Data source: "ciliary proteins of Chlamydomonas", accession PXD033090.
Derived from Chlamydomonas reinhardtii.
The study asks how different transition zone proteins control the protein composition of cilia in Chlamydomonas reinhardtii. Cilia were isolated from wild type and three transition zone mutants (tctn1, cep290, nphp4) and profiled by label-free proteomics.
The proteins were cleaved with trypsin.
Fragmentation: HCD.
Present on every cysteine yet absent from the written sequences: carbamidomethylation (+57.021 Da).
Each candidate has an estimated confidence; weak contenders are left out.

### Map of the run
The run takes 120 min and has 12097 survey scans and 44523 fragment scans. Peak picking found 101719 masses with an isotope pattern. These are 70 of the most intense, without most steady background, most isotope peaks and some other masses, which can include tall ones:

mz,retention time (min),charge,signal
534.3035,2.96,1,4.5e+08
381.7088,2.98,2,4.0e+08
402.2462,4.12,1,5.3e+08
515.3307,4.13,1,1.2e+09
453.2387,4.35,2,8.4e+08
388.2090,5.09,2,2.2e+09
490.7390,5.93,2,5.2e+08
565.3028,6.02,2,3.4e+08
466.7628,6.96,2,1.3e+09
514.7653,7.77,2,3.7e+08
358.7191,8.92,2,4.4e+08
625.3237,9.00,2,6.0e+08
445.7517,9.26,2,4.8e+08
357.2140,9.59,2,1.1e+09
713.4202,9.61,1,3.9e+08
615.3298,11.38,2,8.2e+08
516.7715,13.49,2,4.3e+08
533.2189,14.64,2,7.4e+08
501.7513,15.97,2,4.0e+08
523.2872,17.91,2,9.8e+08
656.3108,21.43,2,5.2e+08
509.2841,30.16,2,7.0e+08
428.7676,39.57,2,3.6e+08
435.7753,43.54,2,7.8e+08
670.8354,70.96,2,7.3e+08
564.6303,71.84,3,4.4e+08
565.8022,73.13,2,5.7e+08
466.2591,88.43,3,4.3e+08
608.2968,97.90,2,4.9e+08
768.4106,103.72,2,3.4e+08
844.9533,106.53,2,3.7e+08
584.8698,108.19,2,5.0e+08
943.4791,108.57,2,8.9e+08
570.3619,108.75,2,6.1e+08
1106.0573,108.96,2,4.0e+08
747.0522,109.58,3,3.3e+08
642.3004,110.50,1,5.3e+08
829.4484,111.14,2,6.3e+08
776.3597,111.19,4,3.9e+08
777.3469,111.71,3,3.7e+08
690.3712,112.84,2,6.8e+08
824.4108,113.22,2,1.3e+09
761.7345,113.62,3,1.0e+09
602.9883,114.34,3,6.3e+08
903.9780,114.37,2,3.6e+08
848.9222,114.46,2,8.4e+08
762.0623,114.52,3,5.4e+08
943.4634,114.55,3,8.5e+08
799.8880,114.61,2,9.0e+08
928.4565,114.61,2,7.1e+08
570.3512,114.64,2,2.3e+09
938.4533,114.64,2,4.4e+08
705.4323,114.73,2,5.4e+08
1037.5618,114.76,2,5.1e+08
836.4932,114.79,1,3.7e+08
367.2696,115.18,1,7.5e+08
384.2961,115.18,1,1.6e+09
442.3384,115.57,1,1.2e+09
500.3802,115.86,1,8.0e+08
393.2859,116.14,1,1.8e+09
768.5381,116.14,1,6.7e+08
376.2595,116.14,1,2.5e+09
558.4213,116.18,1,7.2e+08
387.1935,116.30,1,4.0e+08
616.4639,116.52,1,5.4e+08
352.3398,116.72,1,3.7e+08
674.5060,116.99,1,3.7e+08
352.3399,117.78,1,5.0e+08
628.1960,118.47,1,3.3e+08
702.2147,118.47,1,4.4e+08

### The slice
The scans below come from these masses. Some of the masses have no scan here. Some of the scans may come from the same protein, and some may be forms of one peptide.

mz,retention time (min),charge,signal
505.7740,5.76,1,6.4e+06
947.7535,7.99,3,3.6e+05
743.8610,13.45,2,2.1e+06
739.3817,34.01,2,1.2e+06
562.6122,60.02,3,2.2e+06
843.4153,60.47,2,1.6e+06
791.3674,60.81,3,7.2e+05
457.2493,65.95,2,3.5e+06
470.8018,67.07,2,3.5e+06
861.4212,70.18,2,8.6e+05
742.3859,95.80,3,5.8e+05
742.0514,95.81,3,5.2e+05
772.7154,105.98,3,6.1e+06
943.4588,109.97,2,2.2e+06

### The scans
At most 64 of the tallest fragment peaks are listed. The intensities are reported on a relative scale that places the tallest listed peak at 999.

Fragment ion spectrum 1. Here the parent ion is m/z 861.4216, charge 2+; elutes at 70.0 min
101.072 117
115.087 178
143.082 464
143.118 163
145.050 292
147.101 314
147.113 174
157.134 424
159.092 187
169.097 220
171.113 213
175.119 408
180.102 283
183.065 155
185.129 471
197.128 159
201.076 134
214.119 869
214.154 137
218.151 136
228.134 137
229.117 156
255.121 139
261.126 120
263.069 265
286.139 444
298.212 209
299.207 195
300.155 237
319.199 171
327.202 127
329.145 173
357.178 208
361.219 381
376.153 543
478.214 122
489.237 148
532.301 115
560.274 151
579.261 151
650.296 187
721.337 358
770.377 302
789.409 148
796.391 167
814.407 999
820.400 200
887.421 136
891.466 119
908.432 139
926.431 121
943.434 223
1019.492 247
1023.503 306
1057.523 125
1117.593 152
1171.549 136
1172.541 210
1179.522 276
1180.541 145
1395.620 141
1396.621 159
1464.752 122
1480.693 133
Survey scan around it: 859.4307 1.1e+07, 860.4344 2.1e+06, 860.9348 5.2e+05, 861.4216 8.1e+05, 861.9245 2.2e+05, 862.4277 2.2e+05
Peaks accounted for: 101.072 is imm Q; 115.087 is a2; 143.082 is b2; 147.113 is y1; 214.119 is b3; 218.151 is y2; 299.207 is a4; 300.155 is int ALD; 319.199 is y3; 327.202 is b4; 329.145 is int AEQ; 532.301 is y6; 789.409 is y8; 1023.503 is y10; 1172.541 is b11-H2O; 1395.620 is y13; 1396.621 is y13 iso1
Peptide: AAALDEQYAEQAAATAK 0.99
Likely co-fragmented peptide: AVDAWCAQVAATSDEK/2 at m/z 861.39, with 171.113 is b2; 286.139 is b3; 357.178 is b4; 478.214 is y4; 579.261 is y5; 650.296 is y6; 721.337 is y7; 820.400 is y8; 1179.522 is y11

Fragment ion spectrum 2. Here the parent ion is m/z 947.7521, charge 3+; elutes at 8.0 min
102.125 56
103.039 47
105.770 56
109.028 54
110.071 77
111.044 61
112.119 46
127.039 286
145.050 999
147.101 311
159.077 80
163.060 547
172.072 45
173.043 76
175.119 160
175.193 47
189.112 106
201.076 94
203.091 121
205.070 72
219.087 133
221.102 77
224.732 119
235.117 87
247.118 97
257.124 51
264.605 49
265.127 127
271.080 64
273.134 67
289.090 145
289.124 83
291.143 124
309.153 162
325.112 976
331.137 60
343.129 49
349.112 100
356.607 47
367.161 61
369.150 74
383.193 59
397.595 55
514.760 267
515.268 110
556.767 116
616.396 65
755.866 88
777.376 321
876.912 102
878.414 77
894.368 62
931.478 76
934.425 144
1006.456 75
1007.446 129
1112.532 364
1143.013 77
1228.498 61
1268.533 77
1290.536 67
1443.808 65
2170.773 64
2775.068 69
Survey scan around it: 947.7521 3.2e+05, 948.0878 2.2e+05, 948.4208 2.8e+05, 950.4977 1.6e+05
Peaks accounted for: 110.071 is imm H; 159.077 is b2; 175.119 is y1; 369.150 is b6-H2O; 556.767 is y10++; 755.866 is y14++; 777.376 is y7; 876.912 is y17++; 878.414 is y8; 934.425 is y18++; 1112.532 is y10
Peptide: TGGGGGGGGSSGNAN(deam)GGQAQAQPHTPTSTSER 0.90

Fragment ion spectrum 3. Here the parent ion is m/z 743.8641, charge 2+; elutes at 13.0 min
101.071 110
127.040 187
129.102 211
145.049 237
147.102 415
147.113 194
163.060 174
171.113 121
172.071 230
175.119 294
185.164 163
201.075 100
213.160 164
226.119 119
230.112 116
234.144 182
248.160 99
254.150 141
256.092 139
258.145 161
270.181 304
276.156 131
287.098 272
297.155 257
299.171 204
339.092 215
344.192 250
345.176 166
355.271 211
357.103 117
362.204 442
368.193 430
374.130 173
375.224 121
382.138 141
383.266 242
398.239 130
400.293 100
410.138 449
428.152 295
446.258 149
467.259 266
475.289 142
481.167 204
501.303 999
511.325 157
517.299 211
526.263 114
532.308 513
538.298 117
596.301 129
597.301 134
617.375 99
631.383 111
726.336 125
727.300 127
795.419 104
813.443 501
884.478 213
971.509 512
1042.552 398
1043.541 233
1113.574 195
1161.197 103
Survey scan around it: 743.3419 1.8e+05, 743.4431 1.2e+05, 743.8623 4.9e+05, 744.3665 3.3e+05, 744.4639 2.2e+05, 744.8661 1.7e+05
Peaks accounted for: 101.071 is imm Q; 129.102 is y1-H2O; 147.113 is y1; 172.071 is b2; 230.112 is int SAA; 258.145 is y2-H2O; 276.156 is y2; 287.098 is b3; 297.155 is int APQ; 357.103 is b4-NH3; 368.193 is int AAPQ; 374.130 is b4; 375.224 is y3; 446.258 is y4; 467.259 is int PQAAV; 517.299 is y5; 596.301 is int PQAAVE; 727.300 is b9-H2O; 813.443 is y8; 884.478 is y9; 971.509 is y10; 1042.552 is y11; 1113.574 is y12
Peptide: GNDSAASAAPQAAVEK 0.99

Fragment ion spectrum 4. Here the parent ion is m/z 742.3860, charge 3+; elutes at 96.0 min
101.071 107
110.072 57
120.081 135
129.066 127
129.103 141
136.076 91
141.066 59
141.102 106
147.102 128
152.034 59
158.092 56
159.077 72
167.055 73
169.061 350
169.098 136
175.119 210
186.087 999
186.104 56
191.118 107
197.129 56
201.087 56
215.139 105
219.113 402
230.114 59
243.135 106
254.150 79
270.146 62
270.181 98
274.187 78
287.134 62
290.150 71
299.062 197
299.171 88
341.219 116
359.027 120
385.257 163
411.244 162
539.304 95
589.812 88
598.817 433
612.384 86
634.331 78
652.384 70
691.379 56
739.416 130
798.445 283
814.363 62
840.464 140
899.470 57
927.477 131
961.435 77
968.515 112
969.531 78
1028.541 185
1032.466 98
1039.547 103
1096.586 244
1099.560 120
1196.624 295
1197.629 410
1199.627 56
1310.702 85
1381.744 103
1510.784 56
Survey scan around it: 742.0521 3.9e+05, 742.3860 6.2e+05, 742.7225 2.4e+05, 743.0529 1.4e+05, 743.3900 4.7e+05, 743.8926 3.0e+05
Peaks accounted for: 101.071 is imm Q; 110.072 is imm H; 129.066 is int GA; 141.066 is int GT-H2O; 158.092 is a2; 159.077 is int GT; 169.061 is b2-NH3; 175.119 is y1; 186.087 is b2; 197.129 is int LT-H2O; 201.087 is int EA; 215.139 is int LT; 230.114 is int TQ; 243.135 is int LE; 274.187 is y2; 287.134 is int GTQ; 299.171 is b3; 411.244 is y3; 539.304 is y4; 652.384 is y5; 691.379 is y13++; 739.416 is y6; 840.464 is y7; 968.515 is y8; 1039.547 is y9; 1096.586 is y10; 1197.629 is y11; 1310.702 is y12; 1381.744 is y13; 1510.784 is y14
Peptide: GQLEGTQEALTGAQTSLQHVR as its M+1 isotope 0.99

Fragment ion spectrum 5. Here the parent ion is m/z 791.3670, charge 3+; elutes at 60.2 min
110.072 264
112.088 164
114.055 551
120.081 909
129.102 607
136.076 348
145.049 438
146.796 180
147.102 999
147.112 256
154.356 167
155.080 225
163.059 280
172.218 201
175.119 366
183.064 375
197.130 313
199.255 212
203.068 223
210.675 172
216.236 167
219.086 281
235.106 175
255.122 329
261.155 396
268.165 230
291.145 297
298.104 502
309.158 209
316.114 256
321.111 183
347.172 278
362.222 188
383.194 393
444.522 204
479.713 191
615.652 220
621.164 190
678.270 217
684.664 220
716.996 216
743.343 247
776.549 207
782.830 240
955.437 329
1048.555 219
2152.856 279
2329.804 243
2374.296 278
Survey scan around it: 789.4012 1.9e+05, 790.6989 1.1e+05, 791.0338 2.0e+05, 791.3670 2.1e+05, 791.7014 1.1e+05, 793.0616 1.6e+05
Peaks accounted for: none made
Peptide: unidentified

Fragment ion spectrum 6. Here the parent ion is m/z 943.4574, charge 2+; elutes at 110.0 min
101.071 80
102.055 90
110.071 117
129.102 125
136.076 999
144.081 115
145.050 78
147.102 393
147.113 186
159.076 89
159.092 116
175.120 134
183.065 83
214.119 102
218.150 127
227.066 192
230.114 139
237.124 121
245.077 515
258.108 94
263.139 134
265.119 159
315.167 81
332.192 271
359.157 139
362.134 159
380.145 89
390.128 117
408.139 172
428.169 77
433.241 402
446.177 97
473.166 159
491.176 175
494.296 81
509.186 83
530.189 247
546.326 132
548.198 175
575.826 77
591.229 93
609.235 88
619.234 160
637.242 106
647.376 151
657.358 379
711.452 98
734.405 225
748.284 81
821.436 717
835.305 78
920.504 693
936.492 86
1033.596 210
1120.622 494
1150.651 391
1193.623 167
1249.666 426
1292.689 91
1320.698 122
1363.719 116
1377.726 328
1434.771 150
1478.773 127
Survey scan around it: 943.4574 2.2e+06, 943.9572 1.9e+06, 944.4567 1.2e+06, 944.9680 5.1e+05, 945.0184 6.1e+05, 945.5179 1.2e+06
Peaks accounted for: 102.055 is a1; 129.102 is y1-H2O; 136.076 is imm Y; 147.113 is y1; 159.076 is int TG; 218.150 is y2; 227.066 is b2-H2O; 230.114 is int TGA; 237.124 is int YT-CO; 245.077 is b2; 258.108 is int GAE; 265.119 is int YT; 315.167 is y3-NH3; 332.192 is y3; 359.157 is int TGAE; 380.145 is a3; 390.128 is b3-H2O; 408.139 is b3; 433.241 is y4; 491.176 is b4-H2O; 509.186 is b4; 546.326 is y5; 548.198 is b5-H2O; 619.234 is b6-H2O; 637.242 is b6; 647.376 is y6; 734.405 is y7; 748.284 is b7-H2O; 821.436 is y8; 835.305 is b8-H2O; 920.504 is y9; 1033.596 is y10; 1120.622 is y11; 1249.666 is y12; 1320.698 is y13; 1377.726 is y14; 1478.773 is y15
Peptide: EDYTGAESIVSSTLTNAK 0.99

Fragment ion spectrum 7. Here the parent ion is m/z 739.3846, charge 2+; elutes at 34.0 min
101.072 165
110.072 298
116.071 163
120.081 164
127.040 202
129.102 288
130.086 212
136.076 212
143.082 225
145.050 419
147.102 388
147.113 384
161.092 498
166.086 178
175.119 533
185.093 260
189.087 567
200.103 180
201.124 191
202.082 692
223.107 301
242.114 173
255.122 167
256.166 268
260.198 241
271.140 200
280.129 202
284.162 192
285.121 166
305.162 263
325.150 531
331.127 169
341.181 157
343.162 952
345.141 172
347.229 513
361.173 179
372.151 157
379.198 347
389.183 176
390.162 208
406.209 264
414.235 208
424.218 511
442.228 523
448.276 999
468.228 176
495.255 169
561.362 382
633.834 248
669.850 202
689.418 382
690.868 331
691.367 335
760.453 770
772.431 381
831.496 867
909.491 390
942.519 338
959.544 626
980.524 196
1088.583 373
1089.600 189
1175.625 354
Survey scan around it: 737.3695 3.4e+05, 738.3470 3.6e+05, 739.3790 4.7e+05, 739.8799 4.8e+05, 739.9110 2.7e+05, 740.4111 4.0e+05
Peaks accounted for: 101.072 is imm Q; 129.102 is y1-H2O; 130.086 is y1-NH3; 147.113 is y1; 161.092 is a2; 189.087 is b2; 260.198 is y2; 271.140 is int QAA; 285.121 is b3-H2O; 331.127 is int NSE; 345.141 is int SEQ; 347.229 is y3; 372.151 is b4-H2O; 390.162 is b4; 414.235 is int AQIT; 448.276 is y4; 561.362 is y5; 689.418 is y6; 760.453 is y7; 831.496 is y8; 942.519 is y9-NH3; 959.544 is y9; 1088.583 is y10; 1175.625 is y11
Peptide: TSNSEQAAQITSLK 0.90

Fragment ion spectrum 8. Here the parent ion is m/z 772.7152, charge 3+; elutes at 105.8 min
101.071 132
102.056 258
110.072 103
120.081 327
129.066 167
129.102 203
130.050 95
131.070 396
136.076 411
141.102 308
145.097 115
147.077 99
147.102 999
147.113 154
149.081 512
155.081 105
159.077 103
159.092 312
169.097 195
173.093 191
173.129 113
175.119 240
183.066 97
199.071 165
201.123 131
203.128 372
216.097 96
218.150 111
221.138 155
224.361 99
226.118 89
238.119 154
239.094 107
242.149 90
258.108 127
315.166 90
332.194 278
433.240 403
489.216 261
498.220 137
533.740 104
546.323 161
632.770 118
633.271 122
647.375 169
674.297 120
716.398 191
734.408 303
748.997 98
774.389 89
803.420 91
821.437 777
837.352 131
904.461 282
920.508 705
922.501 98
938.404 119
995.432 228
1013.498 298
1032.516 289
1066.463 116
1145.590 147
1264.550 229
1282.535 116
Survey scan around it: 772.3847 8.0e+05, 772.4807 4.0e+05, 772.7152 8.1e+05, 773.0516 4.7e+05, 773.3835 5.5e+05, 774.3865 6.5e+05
Peaks accounted for: 101.071 is int GA-CO; 102.056 is imm E; 129.066 is int GA; 129.102 is y1-H2O; 136.076 is imm Y; 145.097 is a2; 147.113 is y1; 155.081 is b2-H2O; 159.077 is int TG; 173.093 is b2; 201.123 is y2-NH3; 216.097 is int TN; 218.150 is y2; 258.108 is int GAE; 315.166 is y3-NH3; 332.194 is y3; 433.240 is y4; 489.216 is b9-H2O++; 498.220 is b9++; 533.740 is b10++; 546.323 is y5; 632.770 is b12-H2O++; 633.271 is b12-NH3++; 647.375 is y6; 674.297 is b6; 716.398 is y7-H2O; 734.408 is y7; 803.420 is y8-H2O; 821.437 is y8; 837.352 is b7; 920.508 is y9; 938.404 is b8; 995.432 is b9; 1066.463 is b10; 1264.550 is b12-H2O; 1282.535 is b12
Peptide: ATEKEDYTGAESIVSSTLTNAK as its M+1 isotope 0.99

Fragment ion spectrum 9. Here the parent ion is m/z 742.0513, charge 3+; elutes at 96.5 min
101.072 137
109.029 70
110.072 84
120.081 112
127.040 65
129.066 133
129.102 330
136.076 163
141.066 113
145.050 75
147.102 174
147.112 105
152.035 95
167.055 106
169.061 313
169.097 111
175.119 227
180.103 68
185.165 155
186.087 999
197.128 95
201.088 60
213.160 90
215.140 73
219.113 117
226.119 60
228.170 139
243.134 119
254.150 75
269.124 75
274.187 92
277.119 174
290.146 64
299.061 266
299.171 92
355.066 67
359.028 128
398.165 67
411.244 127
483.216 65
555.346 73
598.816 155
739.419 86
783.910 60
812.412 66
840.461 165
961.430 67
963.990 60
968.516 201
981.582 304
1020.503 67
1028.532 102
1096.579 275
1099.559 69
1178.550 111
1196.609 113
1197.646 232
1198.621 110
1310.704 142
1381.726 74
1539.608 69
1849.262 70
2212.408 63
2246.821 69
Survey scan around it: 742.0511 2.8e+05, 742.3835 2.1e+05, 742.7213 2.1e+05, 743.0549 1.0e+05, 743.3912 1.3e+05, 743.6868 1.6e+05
Peaks accounted for: 101.072 is imm Q; 110.072 is imm H; 169.061 is b2-NH3; 175.119 is y1; 186.087 is b2; 274.187 is y2; 299.171 is b3; 411.244 is y3; 739.419 is y6; 840.461 is y7; 968.516 is y8; 1096.579 is y10; 1197.646 is y11; 1310.704 is y12
Peptide: GQLEGTQEALTGAQTSLQHVR 0.99

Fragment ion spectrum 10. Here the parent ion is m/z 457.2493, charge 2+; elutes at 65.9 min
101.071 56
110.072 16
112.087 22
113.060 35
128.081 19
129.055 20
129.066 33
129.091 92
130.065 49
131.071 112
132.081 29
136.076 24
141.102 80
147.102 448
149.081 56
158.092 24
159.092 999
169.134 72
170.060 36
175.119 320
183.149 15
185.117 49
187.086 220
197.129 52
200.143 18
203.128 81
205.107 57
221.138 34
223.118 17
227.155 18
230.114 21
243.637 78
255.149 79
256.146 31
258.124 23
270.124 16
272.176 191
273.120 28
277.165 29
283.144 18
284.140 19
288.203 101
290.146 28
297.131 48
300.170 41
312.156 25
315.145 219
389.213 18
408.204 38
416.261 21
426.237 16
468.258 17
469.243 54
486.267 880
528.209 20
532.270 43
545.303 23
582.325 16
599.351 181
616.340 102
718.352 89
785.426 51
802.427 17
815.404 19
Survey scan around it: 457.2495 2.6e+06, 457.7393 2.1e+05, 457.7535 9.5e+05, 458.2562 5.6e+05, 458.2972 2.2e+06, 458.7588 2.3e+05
Peaks accounted for: 101.071 is a2; 112.087 is imm R-NH3; 129.066 is b2; 158.092 is y1-NH3; 159.092 is imm W; 169.134 is int PV-CO; 175.119 is y1; 197.129 is int PV; 243.637 is y4++; 258.124 is int AW; 272.176 is int WL-CO; 273.120 is y2-NH3; 290.146 is y2; 297.131 is b3-H2O; 300.170 is int WL; 312.156 is int PVD; 315.145 is b3; 389.213 is y3; 468.258 is y4-H2O; 469.243 is y4-NH3; 486.267 is y4; 582.325 is y5-NH3; 599.351 is y5; 785.426 is y6
Peptide: GAWLPVDR 0.99

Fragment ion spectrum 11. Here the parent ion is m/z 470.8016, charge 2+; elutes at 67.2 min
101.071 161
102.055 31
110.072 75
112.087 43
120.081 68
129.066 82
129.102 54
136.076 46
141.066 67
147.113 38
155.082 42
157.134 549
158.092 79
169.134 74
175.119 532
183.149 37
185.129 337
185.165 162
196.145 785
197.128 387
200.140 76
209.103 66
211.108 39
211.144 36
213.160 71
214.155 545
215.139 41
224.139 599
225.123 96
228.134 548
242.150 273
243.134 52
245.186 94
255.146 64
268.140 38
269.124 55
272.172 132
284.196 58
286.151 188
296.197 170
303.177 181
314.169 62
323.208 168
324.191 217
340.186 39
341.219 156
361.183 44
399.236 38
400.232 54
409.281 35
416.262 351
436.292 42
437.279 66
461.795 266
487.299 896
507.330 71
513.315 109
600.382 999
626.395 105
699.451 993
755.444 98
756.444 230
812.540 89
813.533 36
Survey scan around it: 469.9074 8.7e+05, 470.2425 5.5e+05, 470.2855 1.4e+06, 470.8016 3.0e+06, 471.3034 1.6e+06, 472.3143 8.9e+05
Peaks accounted for: 101.071 is a1; 112.087 is imm R-NH3; 157.134 is int LA-CO; 158.092 is y1-NH3; 175.119 is y1; 185.129 is int LA; 185.165 is int LV-CO; 213.160 is int LV; 214.155 is a2; 224.139 is b2-H2O; 225.123 is b2-NH3; 242.150 is b2; 284.196 is int VLA; 286.151 is y2-NH3; 303.177 is y2; 323.208 is b3-H2O; 324.191 is b3-NH3; 341.219 is b3; 399.236 is y3-NH3; 416.262 is y3; 436.292 is b4-H2O; 437.279 is b4-NH3; 461.795 is precursor-H2O++; 487.299 is y4; 507.330 is b5-H2O; 600.382 is y5; 699.451 is y6; 812.540 is y7
Peptide: QLVLAIQR 0.99

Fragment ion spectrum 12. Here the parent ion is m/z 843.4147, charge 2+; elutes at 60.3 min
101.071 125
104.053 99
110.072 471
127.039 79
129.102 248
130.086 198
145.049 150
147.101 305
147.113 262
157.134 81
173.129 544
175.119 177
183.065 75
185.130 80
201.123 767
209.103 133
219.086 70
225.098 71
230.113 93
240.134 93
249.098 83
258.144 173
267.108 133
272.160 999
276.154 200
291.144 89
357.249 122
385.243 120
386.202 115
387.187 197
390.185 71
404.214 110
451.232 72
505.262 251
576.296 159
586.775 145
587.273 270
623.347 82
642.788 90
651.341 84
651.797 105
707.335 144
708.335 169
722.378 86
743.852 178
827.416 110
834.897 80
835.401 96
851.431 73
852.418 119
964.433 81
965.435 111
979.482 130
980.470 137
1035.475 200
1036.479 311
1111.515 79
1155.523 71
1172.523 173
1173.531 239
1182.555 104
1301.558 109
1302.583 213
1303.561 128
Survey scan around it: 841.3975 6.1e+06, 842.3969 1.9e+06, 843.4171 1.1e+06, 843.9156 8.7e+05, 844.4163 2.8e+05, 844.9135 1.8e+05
Peaks accounted for: 101.071 is imm Q; 104.053 is imm M; 110.072 is imm H; 129.102 is y1-H2O; 130.086 is y1-NH3; 147.113 is y1; 157.134 is int LA-CO; 173.129 is a2; 185.130 is int LA; 201.123 is b2; 209.103 is int HA; 230.113 is int TQ; 249.098 is int EH-H2O; 258.144 is y2-H2O; 267.108 is int EH; 272.160 is b3; 276.154 is y2; 357.249 is a4; 385.243 is b4; 386.202 is y3-H2O; 387.187 is y3-NH3; 404.214 is y3; 451.232 is int AIEH; 505.262 is y4; 576.296 is y5; 586.775 is y10++; 623.347 is a6; 642.788 is y11-NH3++; 651.341 is b6; 707.335 is y6; 722.378 is b7; 834.897 is precursor-NH3++; 835.401 is y7; 851.431 is b8; 964.433 is y8; 979.482 is b9; 1035.475 is y9; 1155.523 is y10-NH3; 1172.523 is y10; 1173.531 is y10 iso1; 1301.558 is y11
Peptide: SLAIEHAEQMATQEK 0.99

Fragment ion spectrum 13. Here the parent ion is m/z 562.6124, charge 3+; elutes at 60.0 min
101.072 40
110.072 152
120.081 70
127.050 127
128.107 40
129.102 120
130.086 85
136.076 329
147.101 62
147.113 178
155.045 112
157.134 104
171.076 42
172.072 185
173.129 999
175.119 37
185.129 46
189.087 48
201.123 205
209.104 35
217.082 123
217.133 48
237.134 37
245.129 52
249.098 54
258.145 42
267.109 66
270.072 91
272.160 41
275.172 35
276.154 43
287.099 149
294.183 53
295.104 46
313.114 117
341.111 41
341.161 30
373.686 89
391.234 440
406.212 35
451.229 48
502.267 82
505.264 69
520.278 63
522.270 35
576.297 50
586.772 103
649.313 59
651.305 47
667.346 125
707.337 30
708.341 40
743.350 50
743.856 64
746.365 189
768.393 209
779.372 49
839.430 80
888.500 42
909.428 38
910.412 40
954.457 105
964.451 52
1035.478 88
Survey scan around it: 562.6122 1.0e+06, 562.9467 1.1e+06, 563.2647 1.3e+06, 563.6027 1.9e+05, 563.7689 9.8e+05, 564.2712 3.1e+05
The same neutral mass as scan 12, at another charge and at about the same time. Recurring here: that scan's y1, y2, y4, y5, y6, y8, y9 and y10++.
Peaks accounted for: 101.072 is imm Q; 110.072 is imm H; 129.102 is y1-H2O; 130.086 is y1-NH3; 147.113 is y1; 173.129 is a2; 201.123 is b2; 258.145 is y2-H2O; 272.160 is b3; 276.154 is y2; 451.229 is int AIEH; 505.264 is y4; 576.297 is y5; 586.772 is y10++; 651.305 is y11++; 707.337 is y6; 743.350 is y13++; 743.856 is y13++ iso1; 964.451 is y8; 1035.478 is y9
Peptide: SLAIEHAEQMATQEK 0.99
Likely co-fragmented peptide: GNDATFEPFK/2 at m/z 563.27, with 172.072 is b2; 287.099 is b3; 294.183 is y2; 391.234 is y3; 520.278 is y4; 667.346 is y5; 768.393 is y6; 839.430 is y7; 954.457 is y8

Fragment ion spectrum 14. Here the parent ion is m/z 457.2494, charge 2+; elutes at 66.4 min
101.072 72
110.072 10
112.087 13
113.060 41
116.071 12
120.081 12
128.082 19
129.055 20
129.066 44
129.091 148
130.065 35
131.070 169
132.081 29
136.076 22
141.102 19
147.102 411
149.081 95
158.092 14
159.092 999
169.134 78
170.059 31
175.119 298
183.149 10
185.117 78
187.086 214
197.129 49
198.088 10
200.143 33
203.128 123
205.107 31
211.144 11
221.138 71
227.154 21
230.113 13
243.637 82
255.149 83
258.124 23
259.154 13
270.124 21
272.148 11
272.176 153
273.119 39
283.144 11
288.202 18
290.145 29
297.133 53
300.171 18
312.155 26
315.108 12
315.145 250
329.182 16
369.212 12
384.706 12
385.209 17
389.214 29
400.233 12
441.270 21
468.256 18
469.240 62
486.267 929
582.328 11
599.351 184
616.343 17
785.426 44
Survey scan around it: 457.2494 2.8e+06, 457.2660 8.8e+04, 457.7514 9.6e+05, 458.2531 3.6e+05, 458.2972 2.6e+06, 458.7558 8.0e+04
The same precursor as scan 10. Shared peaks include that scan's b3, y1, y2, y3, y4, y4++, y5 and y6.
Peaks accounted for: 101.072 is a2; 112.087 is imm R-NH3; 129.066 is b2; 158.092 is y1-NH3; 159.092 is imm W; 169.134 is int PV-CO; 175.119 is y1; 183.149 is int LP-CO; 197.129 is int PV; 211.144 is int LP; 243.637 is y4++; 258.124 is int AW; 272.176 is int WL-CO; 273.119 is y2-NH3; 290.145 is y2; 297.133 is b3-H2O; 300.171 is int WL; 312.155 is int PVD; 315.145 is b3; 384.706 is y6-NH3++; 389.214 is y3; 468.256 is y4-H2O; 469.240 is y4-NH3; 486.267 is y4; 582.328 is y5-NH3; 599.351 is y5; 785.426 is y6
Peptide: GAWLPVDR 0.99

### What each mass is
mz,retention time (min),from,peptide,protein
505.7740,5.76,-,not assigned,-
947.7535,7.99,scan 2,TGGGGGGGGSSGNAN(deam)GGQAQAQPHTPTSTSER,Uncharacterized protein (A0A2K3D1Z4)
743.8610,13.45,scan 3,GNDSAASAAPQAAVEK,MIR domain-containing protein (A0A2K3CTW4)
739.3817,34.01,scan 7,TSNSEQAAQITSLK,Uncharacterized protein (A0A2K3D1Z4)
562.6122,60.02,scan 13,SLAIEHAEQMATQEK,MIR domain-containing protein (A0A2K3CTW4)
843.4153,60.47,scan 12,SLAIEHAEQMATQEK,MIR domain-containing protein (A0A2K3CTW4)
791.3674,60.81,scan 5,not assigned,-
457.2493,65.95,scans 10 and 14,GAWLPVDR,MIR domain-containing protein (A0A2K3CTW4)
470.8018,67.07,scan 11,QLVLAIQR,MIR domain-containing protein (A0A2K3CTW4)
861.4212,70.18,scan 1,AAALDEQYAEQAAATAK,Uncharacterized protein (A0A2K3CYS3)
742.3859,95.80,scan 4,GQLEGTQEALTGAQTSLQHVR as its M+1 isotope,Uncharacterized protein (A0A2K3D1Z4)
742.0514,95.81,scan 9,GQLEGTQEALTGAQTSLQHVR,Uncharacterized protein (A0A2K3D1Z4)
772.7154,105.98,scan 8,ATEKEDYTGAESIVSSTLTNAK as its M+1 isotope,MIR domain-containing protein (A0A2K3CTW4)
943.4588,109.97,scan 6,EDYTGAESIVSSTLTNAK,MIR domain-containing protein (A0A2K3CTW4)

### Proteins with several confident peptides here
- Scans 2, 4, 7 and 9: 3 peptides of Uncharacterized protein (CHLRE_12g495000v5, A0A2K3D1Z4). These scans cover residues 20-51, 210-223 and 252-272 of its 676 residues.
- Scans 3, 6, 8, 10, 11, 12, 13 and 14: 6 peptides of MIR domain-containing protein (CHLRE_16g665450v5, A0A2K3CTW4). These scans cover residues 2881-2896, 2967-2974, 3144-3165 and 3171-3193 of its 3210 residues.